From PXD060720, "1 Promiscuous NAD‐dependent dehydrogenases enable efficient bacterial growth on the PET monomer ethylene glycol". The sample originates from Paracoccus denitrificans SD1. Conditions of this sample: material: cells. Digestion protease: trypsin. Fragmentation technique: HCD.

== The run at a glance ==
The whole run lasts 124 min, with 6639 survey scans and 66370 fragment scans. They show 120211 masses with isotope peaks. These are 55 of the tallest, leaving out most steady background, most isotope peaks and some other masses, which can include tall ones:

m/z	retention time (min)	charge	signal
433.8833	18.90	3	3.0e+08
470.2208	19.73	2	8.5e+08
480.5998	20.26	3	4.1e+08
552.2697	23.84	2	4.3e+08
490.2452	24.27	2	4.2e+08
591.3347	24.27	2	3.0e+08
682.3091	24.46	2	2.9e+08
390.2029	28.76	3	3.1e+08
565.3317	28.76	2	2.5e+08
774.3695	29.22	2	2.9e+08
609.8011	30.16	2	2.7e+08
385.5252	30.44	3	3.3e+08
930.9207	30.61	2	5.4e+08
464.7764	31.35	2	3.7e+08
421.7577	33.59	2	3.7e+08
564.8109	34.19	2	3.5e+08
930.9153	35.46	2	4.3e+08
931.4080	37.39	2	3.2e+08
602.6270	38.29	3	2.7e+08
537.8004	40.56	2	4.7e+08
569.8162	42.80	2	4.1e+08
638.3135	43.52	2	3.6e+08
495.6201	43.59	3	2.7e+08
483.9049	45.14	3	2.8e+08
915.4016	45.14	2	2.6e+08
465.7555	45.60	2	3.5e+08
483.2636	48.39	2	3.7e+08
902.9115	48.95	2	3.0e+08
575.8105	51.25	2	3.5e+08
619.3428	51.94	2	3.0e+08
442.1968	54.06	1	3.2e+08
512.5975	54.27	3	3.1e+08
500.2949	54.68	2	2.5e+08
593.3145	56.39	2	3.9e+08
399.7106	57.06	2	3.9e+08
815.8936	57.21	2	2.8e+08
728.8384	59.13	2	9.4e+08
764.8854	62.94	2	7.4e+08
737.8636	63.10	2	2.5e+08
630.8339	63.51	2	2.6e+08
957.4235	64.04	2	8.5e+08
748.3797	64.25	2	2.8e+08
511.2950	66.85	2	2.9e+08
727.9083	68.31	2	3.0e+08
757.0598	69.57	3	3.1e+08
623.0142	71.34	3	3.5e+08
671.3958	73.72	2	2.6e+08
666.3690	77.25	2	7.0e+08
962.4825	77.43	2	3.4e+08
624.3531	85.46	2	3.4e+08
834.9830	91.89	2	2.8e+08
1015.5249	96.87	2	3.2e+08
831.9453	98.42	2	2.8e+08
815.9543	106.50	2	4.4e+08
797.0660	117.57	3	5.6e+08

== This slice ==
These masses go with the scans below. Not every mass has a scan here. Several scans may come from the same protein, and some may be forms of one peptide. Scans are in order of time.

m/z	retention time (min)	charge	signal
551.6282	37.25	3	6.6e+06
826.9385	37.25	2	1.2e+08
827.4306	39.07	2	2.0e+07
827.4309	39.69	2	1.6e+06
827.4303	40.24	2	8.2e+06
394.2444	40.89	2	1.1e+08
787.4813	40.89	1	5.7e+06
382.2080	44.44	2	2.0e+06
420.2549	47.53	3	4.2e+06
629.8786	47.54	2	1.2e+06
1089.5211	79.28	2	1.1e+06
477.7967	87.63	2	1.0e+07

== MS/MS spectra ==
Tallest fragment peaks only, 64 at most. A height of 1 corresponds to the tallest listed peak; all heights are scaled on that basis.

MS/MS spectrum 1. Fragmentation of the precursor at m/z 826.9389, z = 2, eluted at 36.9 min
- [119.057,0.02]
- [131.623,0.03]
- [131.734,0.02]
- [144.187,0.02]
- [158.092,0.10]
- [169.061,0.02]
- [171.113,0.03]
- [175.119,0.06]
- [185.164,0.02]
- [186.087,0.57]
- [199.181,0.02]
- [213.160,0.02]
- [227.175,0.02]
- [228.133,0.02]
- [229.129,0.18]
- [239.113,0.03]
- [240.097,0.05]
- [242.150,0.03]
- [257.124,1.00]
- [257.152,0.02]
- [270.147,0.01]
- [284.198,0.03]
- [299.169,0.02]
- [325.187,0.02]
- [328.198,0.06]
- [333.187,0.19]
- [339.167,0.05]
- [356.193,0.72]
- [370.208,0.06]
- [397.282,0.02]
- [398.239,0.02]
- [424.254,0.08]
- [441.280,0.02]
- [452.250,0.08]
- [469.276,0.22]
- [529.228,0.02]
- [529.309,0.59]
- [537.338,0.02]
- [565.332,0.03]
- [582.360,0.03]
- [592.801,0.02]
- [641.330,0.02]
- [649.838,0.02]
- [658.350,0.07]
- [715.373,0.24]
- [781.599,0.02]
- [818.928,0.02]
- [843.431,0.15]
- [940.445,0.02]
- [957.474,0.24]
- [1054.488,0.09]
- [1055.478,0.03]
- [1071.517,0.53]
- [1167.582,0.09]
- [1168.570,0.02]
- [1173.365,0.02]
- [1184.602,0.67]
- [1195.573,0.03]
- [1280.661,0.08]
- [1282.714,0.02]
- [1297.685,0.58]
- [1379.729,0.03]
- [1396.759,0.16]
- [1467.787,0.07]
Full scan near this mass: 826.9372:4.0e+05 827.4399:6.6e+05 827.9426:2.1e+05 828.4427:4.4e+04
Matched peaks: {"y1": 175.12, "y3": 333.19, "y5": 529.31, "y6": 658.35, "y7": 715.37, "y8": 843.43, "y9": 957.47, "y10": 1071.52, "y11": 1184.60, "y11++": 592.80, "y12": 1297.69, "y13": 1396.76, "y14": 1467.79, "b2": 186.09, "b3": 257.12, "b4": 356.19, "b5": 469.28, "b6": 582.36, "y6-NH3": 641.33, "y9-NH3": 940.45, "y10-NH3": 1054.49, "y11-NH3": 1167.58, "y12-NH3": 1280.66, "y13-NH3": 1379.73, "b2-NH3": 169.06, "b3-H2O": 239.11, "b3-NH3": 240.10, "b4-NH3": 339.17, "b5-NH3": 452.25, "b6-NH3": 565.33, "a2": 158.09, "a3": 229.13, "a4": 328.20, "a5": 441.28, "int AV": 171.11, "int VI-CO": 185.16, "int IL-CO": 199.18, "int VI": 213.16, "int IL": 227.18, "int LN": 228.13, "int AAV": 242.15, "int AVI": 284.20, "int AVIL": 397.28}
Proposed peptide: NAAVILNNQGEPVGTR
Match probability: 99%
Source protein: Large ribosomal subunit protein uL14 (rplN, A1B037)

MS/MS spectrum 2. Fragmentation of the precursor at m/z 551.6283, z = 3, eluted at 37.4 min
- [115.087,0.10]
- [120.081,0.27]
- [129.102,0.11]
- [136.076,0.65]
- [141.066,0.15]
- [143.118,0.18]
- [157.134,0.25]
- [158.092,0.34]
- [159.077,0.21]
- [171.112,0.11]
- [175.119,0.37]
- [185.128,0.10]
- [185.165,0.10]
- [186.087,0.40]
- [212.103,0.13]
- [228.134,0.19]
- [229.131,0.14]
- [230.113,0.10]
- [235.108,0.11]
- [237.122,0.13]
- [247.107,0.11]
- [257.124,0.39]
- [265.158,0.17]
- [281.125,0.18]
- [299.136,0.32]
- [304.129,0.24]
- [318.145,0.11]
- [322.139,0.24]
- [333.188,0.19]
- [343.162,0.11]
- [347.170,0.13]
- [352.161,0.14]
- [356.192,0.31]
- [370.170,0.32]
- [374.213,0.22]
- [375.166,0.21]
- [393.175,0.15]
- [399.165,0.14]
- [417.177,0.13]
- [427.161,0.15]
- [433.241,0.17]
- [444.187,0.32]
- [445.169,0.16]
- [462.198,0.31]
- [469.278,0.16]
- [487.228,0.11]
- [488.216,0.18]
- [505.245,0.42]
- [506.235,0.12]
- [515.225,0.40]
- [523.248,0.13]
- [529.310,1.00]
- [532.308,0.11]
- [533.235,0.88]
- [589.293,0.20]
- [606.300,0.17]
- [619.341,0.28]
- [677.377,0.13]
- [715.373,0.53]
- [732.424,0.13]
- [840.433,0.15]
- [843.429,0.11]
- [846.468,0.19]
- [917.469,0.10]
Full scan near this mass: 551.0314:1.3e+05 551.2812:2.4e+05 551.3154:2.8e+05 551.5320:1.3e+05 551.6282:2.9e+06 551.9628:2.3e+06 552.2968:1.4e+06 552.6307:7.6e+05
The same neutral mass as scan 1, at another charge. Shared peaks include scan 1's b3, b4, b5, y1, y3, y5, y7 and y8.
Matched peaks: {"y1": 175.12, "y3": 333.19, "y5": 529.31, "y5++": 265.16, "y7": 715.37, "y8": 843.43, "b2": 186.09, "b3": 257.12, "b4": 356.19, "b5": 469.28, "a2": 158.09, "a3": 229.13}
Proposed peptide: NAAVILNNQGEPVGTR
Match probability: 99%
Source protein: Large ribosomal subunit protein uL14 (rplN, A1B037)
Likely interfering peptide: AALNLSVAGASK, charge 2, m/z 551.32; its peaks: y5 433.24, y6 532.31, y7 619.34, y8 732.42, y9 846.47

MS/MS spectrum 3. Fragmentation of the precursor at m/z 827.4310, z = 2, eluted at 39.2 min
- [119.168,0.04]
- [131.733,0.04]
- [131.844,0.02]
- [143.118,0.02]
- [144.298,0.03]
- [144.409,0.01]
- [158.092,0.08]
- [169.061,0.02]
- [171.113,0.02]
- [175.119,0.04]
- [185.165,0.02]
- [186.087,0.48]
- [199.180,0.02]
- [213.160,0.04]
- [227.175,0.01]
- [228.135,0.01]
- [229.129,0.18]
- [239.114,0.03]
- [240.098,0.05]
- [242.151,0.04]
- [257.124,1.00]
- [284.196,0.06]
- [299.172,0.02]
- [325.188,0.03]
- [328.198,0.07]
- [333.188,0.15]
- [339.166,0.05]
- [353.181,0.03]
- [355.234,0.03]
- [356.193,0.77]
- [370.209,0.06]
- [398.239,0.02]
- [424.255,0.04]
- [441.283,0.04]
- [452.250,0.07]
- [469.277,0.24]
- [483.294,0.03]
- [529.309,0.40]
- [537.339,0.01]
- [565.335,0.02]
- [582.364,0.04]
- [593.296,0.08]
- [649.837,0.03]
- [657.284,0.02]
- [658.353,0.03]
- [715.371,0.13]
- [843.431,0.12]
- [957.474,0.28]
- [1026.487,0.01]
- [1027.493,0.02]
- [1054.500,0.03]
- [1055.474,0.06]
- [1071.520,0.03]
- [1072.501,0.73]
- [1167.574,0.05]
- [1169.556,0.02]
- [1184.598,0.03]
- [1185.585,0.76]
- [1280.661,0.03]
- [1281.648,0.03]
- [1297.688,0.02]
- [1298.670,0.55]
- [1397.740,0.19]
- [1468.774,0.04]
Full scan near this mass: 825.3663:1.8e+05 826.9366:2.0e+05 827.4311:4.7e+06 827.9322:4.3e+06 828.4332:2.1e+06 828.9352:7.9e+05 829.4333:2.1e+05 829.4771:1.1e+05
Compared with scan 1, the neutral mass is about 0.98 Da heavier. Recurring here: scan 1's b6, y1, y3, y5, y6, y7, y8 and y9. Moved by the same mass, divided by the ion's charge: that scan's y10 to 1072.50, y11 to 1185.59, y11++ to 593.30, y12 to 1298.67, y13 to 1397.74.
Matched peaks: {"y1": 175.12, "y3": 333.19, "y5": 529.31, "y6": 658.35, "y7": 715.37, "y8": 843.43, "y9": 957.47, "y10": 1072.50, "y11": 1185.59, "y11++": 593.30, "y12": 1298.67, "y12++": 649.84, "y13": 1397.74, "y14": 1468.77, "b2": 186.09, "b3": 257.12, "b4": 356.19, "b5": 469.28, "b6": 582.36, "y10-H2O": 1054.50, "y10-NH3": 1055.47, "y11-H2O": 1167.57, "y12-H2O": 1280.66, "y12-NH3": 1281.65, "b2-NH3": 169.06, "b3-H2O": 239.11, "b3-NH3": 240.10, "b4-NH3": 339.17, "b5-NH3": 452.25, "b6-NH3": 565.34, "a2": 158.09, "a3": 229.13, "a4": 328.20, "a5": 441.28, "int AV-CO": 143.12, "int AV": 171.11, "int VI-CO": 185.17, "int IL-CO": 199.18, "int VI": 213.16, "int IL": 227.18, "int AAV": 242.15, "int AVI": 284.20, "int AAVI": 355.23}
Proposed peptide: NAAVILN(+0.98)NQGEPVGTR
Match probability: 99%
Source protein: Large ribosomal subunit protein uL14 (rplN, A1B037)

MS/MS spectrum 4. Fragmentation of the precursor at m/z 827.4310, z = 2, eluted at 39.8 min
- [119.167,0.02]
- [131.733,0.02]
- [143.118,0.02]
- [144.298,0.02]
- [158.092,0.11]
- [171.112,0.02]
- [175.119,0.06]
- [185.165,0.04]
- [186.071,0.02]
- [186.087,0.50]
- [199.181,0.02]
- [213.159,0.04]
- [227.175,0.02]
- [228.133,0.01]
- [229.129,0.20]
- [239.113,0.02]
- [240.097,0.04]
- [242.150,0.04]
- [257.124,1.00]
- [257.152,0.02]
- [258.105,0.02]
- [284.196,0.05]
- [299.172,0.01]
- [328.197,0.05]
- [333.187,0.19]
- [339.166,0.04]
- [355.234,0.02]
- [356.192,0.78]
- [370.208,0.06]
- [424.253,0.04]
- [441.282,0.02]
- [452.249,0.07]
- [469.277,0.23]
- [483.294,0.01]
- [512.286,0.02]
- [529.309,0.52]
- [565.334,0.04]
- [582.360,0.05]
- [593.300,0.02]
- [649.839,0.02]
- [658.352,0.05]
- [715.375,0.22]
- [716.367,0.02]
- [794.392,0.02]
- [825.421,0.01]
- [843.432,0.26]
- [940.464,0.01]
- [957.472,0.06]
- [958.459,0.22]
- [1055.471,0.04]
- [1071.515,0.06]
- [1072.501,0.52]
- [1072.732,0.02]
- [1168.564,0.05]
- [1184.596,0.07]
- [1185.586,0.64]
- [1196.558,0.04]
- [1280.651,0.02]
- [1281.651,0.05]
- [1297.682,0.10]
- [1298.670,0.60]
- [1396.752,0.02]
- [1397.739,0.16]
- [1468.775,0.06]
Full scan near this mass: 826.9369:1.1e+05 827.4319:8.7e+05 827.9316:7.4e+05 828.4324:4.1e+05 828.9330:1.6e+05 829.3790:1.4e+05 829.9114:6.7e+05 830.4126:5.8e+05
The same precursor as scan 3. A modification may sit on another residue here, which would move the fragments between the two sites. The peaks in common include that scan's y8, y10, y11, y11++, y12, y12++, y13 and y14.
Matched peaks: {"y1": 175.12, "y3": 333.19, "y5": 529.31, "y6": 658.35, "y7": 715.38, "y8": 843.43, "y9": 958.46, "y10": 1072.50, "y11": 1185.59, "y11++": 593.30, "y12": 1298.67, "y12++": 649.84, "y13": 1397.74, "y14": 1468.78, "b2": 186.09, "b3": 257.12, "b4": 356.19, "b5": 469.28, "b6": 582.36, "y5-NH3": 512.29, "y8-H2O": 825.42, "y10-NH3": 1055.47, "y11-NH3": 1168.56, "y12-H2O": 1280.65, "y12-NH3": 1281.65, "b3-H2O": 239.11, "b3-NH3": 240.10, "b4-NH3": 339.17, "b5-NH3": 452.25, "b6-NH3": 565.33, "a2": 158.09, "a3": 229.13, "a4": 328.20, "a5": 441.28, "int AV-CO": 143.12, "int AV": 171.11, "int VI-CO": 185.17, "int IL-CO": 199.18, "int VI": 213.16, "int IL": 227.18, "int LN": 228.13, "int AAV": 242.15, "int AVI": 284.20, "int AAVI": 355.23}
Proposed peptide: NAAVILNN(+0.98)QGEPVGTR
Match probability: 90%
Other candidates: NAAVILN(+0.98)NQGEPVGTR (confidence 5%)
Source protein: Large ribosomal subunit protein uL14 (rplN, A1B037)

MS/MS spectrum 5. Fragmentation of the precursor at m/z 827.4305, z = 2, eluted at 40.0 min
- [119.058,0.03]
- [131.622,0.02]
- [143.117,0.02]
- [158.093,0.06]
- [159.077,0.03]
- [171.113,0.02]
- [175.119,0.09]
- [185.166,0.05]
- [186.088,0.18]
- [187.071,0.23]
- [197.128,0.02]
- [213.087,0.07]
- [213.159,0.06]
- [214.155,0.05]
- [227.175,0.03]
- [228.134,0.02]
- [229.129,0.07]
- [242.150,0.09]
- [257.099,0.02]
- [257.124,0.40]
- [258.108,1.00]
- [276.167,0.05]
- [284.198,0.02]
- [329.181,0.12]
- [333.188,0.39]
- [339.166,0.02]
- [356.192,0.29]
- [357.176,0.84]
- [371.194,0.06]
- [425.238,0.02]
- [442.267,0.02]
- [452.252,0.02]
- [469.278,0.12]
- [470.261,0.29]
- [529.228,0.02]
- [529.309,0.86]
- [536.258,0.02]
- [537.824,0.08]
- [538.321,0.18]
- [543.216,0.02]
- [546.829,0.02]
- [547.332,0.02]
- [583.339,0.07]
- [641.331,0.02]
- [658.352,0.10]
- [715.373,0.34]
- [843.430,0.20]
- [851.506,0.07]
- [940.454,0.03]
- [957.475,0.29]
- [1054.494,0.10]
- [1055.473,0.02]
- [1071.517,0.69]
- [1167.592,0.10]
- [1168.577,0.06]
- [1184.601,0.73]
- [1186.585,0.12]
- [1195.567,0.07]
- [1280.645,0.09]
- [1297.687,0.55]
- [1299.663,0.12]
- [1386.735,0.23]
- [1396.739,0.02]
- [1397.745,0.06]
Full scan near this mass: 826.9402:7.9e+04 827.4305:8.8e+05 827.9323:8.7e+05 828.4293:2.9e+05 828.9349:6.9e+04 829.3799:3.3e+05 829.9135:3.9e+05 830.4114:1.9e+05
The same precursor as scan 3. A modification may sit on another residue here, which would move the fragments between the two sites. Shared peaks include that scan's y1, y3, y5, y6, y7, y8 and y9.
Matched peaks: {"y1": 175.12, "y2": 276.17, "y3": 333.19, "y5": 529.31, "y6": 658.35, "y7": 715.37, "y8": 843.43, "y9": 957.48, "y10": 1071.52, "y10++": 536.26, "y11": 1184.60, "y12": 1297.69, "b2": 187.07, "b3": 258.11, "b4": 357.18, "b5": 470.26, "b6": 583.34, "y1-NH3": 158.09, "y6-NH3": 641.33, "y9-NH3": 940.45, "y10-NH3": 1054.49, "b4-H2O": 339.17, "b5-H2O": 452.25, "a2": 159.08, "a4": 329.18, "a5": 442.27, "int AV-CO": 143.12, "int AV": 171.11, "int VI-CO": 185.17, "int QG": 186.09, "int PV": 197.13, "int VI": 213.16, "int IL": 227.18, "int LN": 228.13, "int AAV": 242.15, "int AVI": 284.20}
Proposed peptide: N(+0.98)AAVILNNQGEPVGTR
Match probability: 95%
Source protein: Large ribosomal subunit protein uL14 (rplN, A1B037)

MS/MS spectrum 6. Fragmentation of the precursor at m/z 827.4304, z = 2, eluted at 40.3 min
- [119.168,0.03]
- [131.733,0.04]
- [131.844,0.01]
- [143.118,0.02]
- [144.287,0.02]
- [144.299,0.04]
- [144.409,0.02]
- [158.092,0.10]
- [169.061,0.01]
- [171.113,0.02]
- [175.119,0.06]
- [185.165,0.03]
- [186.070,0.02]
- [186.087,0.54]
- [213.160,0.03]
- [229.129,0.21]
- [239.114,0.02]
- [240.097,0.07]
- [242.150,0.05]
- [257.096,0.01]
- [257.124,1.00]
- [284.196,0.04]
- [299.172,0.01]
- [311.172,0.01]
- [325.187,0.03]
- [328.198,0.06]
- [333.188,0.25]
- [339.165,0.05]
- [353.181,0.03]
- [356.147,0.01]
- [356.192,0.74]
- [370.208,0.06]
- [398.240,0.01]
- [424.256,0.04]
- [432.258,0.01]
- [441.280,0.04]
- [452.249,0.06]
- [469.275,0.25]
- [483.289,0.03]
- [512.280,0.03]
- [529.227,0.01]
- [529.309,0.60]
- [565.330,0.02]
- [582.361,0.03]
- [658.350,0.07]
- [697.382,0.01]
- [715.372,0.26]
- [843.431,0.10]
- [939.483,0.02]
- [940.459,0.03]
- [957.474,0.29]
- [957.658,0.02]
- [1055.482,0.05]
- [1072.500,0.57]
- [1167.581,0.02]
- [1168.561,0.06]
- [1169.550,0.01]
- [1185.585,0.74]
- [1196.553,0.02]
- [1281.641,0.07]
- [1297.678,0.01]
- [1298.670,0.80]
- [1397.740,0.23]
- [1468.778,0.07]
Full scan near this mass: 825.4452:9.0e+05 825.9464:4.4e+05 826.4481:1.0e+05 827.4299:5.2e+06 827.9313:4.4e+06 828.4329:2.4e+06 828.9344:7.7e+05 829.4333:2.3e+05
The same precursor as scan 5 and at about the same time. A modification may sit on another residue here, which would move the fragments between the two sites. Recurring here: that scan's y1, y3, y5, y6, y7, y8 and y9.
Matched peaks: {"y1": 175.12, "y3": 333.19, "y4": 432.26, "y5": 529.31, "y6": 658.35, "y7": 715.37, "y8": 843.43, "y9": 957.47, "y10": 1072.50, "y11": 1185.59, "y12": 1298.67, "y13": 1397.74, "y14": 1468.78, "b2": 186.09, "b3": 257.12, "b4": 356.19, "b5": 469.28, "b6": 582.36, "b7": 697.38, "b9": 939.48, "y5-NH3": 512.28, "y10-NH3": 1055.48, "y11-H2O": 1167.58, "y11-NH3": 1168.56, "y12-NH3": 1281.64, "b2-NH3": 169.06, "b3-H2O": 239.11, "b3-NH3": 240.10, "b4-NH3": 339.17, "b5-NH3": 452.25, "b6-NH3": 565.33, "a2": 158.09, "a3": 229.13, "a4": 328.20, "a5": 441.28, "int AV-CO": 143.12, "int AV": 171.11, "int VI-CO": 185.17, "int VI": 213.16, "int AAV": 242.15, "int AVI": 284.20}
Proposed peptide: NAAVILN(+0.98)NQGEPVGTR
Match probability: 99%
Source protein: Large ribosomal subunit protein uL14 (rplN, A1B037)

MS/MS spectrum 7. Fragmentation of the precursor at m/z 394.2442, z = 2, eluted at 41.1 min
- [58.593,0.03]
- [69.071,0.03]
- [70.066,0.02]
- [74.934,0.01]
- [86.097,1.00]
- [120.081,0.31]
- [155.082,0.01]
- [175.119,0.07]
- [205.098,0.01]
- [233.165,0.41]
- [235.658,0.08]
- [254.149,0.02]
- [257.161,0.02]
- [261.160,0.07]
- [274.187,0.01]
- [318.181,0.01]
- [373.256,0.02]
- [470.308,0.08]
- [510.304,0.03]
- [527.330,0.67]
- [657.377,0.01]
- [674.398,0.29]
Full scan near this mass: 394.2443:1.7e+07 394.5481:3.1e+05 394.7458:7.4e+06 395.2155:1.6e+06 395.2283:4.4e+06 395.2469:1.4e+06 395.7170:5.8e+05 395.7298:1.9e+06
Matched peaks: {"y1": 175.12, "y2": 274.19, "y3": 373.26, "y4": 470.31, "y4++": 235.66, "y5": 527.33, "y6": 674.40, "b2": 261.16, "b3": 318.18, "y2-NH3": 257.16, "y5-NH3": 510.30, "y6-NH3": 657.38, "a2": 233.17, "int GP": 155.08, "int FG": 205.10, "int GPV": 254.15, "P immonium": 70.07, "L/I immonium": 86.10, "F immonium": 120.08}
Proposed peptide: IFGPVVR
Match probability: 99%
Source protein: Large ribosomal subunit protein uL14 (rplN, A1B037)

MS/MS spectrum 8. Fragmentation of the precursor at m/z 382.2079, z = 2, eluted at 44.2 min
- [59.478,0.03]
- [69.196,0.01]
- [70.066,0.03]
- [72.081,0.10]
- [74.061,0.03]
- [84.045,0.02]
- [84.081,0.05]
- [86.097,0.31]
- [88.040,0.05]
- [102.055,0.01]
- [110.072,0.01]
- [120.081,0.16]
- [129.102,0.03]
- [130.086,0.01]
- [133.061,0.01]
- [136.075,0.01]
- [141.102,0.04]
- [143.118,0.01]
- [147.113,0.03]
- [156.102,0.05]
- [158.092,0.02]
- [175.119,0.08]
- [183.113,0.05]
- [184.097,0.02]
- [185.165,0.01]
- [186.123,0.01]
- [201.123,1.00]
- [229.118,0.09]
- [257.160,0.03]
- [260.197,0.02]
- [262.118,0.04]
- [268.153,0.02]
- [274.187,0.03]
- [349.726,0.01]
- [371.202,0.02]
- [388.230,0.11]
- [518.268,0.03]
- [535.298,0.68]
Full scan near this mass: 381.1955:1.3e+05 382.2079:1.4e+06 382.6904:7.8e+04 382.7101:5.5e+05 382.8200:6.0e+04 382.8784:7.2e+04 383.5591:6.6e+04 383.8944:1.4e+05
Matched peaks: -
Proposed peptide: not identified

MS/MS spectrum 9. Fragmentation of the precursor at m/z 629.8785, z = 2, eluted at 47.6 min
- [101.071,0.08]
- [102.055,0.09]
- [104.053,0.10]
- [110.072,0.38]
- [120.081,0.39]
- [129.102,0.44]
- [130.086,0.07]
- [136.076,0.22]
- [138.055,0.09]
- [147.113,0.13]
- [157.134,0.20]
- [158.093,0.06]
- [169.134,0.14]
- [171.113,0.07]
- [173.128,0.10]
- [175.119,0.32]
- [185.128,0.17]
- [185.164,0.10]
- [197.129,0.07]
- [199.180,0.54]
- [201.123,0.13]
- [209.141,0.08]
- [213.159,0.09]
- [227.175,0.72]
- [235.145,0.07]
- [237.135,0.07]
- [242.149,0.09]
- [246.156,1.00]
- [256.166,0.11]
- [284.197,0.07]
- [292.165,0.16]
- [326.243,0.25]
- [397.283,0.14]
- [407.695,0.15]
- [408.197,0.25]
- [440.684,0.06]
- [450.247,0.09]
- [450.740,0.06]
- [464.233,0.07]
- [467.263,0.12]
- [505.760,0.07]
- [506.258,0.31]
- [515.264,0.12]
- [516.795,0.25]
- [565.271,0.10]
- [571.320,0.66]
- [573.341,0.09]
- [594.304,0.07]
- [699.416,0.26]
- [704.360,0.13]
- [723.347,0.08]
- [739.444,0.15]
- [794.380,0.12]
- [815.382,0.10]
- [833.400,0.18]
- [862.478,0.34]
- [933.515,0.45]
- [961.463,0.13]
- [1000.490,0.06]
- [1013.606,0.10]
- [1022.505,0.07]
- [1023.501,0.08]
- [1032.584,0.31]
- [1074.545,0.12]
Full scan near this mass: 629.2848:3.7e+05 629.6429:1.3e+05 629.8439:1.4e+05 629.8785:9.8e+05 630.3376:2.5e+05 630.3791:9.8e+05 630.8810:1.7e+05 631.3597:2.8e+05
Matched peaks: {"y1": 175.12, "y2": 246.16, "y5": 571.32, "y6": 699.42, "y7": 862.48, "y8": 933.52, "y8++": 467.26, "y9": 1032.58, "y9++": 516.80, "y10++": 573.34, "b2": 227.18, "b3": 326.24, "b4": 397.28, "b9": 1013.61, "y1-NH3": 158.09, "a2": 199.18, "int VA": 171.11, "int LV-CO": 185.16, "int LV": 213.16, "int LVA": 284.20, "int YK": 292.17, "Y immonium": 136.08}
Proposed peptide: LLVAYKPLDAR
Match probability: 99%
Source protein: CDP-glycerol:poly(Glycerophosphate) glycerophosphotransferase (Pden_5027, A1BC43)
Likely interfering peptide: AILQEAEEVTR, charge 2, m/z 629.83; its peaks: b2 185.13, y6 704.36, y7 833.40, y8 961.46, y9 1074.55

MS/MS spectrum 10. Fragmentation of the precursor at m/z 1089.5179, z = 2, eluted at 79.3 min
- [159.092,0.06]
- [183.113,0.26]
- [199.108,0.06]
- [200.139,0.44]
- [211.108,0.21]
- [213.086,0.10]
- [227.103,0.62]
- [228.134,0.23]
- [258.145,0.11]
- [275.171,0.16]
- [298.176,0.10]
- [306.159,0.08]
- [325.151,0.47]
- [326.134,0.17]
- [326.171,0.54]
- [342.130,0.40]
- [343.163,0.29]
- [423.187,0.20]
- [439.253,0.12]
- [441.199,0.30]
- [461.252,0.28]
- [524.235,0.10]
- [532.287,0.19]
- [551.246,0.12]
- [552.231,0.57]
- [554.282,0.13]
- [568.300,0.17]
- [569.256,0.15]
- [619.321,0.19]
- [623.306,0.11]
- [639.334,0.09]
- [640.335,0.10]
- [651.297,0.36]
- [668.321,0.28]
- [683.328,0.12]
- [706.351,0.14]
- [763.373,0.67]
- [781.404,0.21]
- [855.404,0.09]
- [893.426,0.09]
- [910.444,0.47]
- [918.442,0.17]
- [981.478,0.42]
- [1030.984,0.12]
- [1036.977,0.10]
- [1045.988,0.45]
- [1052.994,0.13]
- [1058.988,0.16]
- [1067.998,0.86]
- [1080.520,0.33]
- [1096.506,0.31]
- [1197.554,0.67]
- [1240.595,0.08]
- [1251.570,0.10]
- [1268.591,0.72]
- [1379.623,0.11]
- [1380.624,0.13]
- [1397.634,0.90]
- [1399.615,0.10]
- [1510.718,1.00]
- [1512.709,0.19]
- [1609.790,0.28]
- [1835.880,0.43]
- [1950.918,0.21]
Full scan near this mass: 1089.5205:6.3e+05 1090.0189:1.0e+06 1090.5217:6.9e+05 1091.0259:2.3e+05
Matched peaks: {"y2": 275.17, "y3": 461.25, "y4": 532.29, "y5": 619.32, "y6": 706.35, "y7": 763.37, "y10": 1096.51, "y13": 1397.63, "y14": 1510.72, "y15": 1609.79, "y17": 1835.88, "y17++": 918.44, "y18": 1950.92, "b2": 228.13, "b3": 343.16, "b5": 569.26, "b6": 668.32, "b7": 781.40, "b8": 910.44, "b9": 981.48, "b11": 1197.55, "b12": 1268.59, "y2-NH3": 258.15, "y13-H2O": 1379.62, "y13-NH3": 1380.62, "b2-NH3": 211.11, "b3-H2O": 325.15, "b3-NH3": 326.13, "b4-NH3": 423.19, "b5-H2O": 551.25, "b5-NH3": 552.23, "b6-NH3": 651.30, "b8-NH3": 893.43, "b12-NH3": 1251.57, "a2": 200.14, "precursor-H2O++": 1080.52, "int PE-CO": 199.11, "int DP": 213.09, "int PE": 227.10, "int PEV": 326.17, "int DPE": 342.13, "int PEVL": 439.25, "int VDPE": 441.20, "int PEVLE": 568.30, "int PEVLEA": 639.33, "W immonium": 159.09}
Proposed peptide: QVDPEVLEATDAFGSSAWQK
Match probability: 99%
Source protein: Binding-protein-dependent transport systems inner membrane component (Pden_0946, A1B0L3)

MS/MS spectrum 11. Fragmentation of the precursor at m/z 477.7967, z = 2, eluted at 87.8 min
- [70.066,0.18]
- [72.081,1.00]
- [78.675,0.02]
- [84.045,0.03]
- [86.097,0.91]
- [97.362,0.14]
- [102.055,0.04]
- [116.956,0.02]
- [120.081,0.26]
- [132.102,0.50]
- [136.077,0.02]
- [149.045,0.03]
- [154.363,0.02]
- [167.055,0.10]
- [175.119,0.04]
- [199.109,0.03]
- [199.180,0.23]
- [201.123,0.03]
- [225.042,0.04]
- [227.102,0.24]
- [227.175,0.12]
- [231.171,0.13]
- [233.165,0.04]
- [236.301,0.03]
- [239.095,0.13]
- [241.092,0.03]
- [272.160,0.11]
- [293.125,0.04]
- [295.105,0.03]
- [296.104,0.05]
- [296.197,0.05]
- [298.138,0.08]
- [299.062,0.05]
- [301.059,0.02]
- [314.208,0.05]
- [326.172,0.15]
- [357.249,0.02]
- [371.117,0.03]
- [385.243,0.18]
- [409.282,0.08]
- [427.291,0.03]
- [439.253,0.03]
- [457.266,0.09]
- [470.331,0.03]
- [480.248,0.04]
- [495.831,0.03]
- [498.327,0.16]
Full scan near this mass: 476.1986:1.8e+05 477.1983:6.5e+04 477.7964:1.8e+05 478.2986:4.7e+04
Matched peaks: {"y1": 132.10, "y2": 231.17, "y4": 457.27, "b2": 227.18, "b3": 314.21, "b4": 427.29, "b5": 498.33, "y4-H2O": 439.25, "b3-H2O": 296.20, "b4-H2O": 409.28, "a2": 199.18, "a5": 470.33, "int PE-CO": 199.11, "int IS": 201.12, "int PE": 227.10, "int SLA": 272.16, "int APE": 298.14, "int PEV": 326.17, "int ISLA": 385.24, "P immonium": 70.07, "V immonium": 72.08, "E-H2O immonium": 84.05, "L/I immonium": 86.10, "E immonium": 102.06}
Proposed peptide: IISLAPEVL
Match probability: 99%
Source protein: Large ribosomal subunit protein uL14 (rplN, A1B037)

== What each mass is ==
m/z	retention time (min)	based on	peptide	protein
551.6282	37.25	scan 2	NAAVILNNQGEPVGTR	rplN
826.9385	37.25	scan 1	NAAVILNNQGEPVGTR	rplN
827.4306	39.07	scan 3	NAAVILN(+0.98)NQGEPVGTR	rplN
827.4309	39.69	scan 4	NAAVILNN(+0.98)QGEPVGTR (site uncertain)	rplN
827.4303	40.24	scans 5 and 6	NAAVILN(+0.98)NQGEPVGTR	rplN
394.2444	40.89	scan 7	IFGPVVR	rplN
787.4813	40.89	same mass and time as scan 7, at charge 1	IFGPVVR	rplN
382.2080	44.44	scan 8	not assigned	-
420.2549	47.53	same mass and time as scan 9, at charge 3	LLVAYKPLDAR	CDP-glycerol:poly(Glycerophosphate) glycerophosphotransferase (A1BC43)
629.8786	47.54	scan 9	LLVAYKPLDAR	CDP-glycerol:poly(Glycerophosphate) glycerophosphotransferase (A1BC43)
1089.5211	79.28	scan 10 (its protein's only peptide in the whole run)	QVDPEVLEATDAFGSSAWQK	Binding-protein-dependent transport systems inner membrane component (A1B0L3) (rests on one peptide)
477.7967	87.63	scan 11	IISLAPEVL	rplN

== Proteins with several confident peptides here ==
- Scans 1, 2, 3, 4, 5, 6, 7 and 11: 3 peptides of Large ribosomal subunit protein uL14 (rplN, A1B037). These scans cover residues 82-104 and 114-122 of its 122 residues.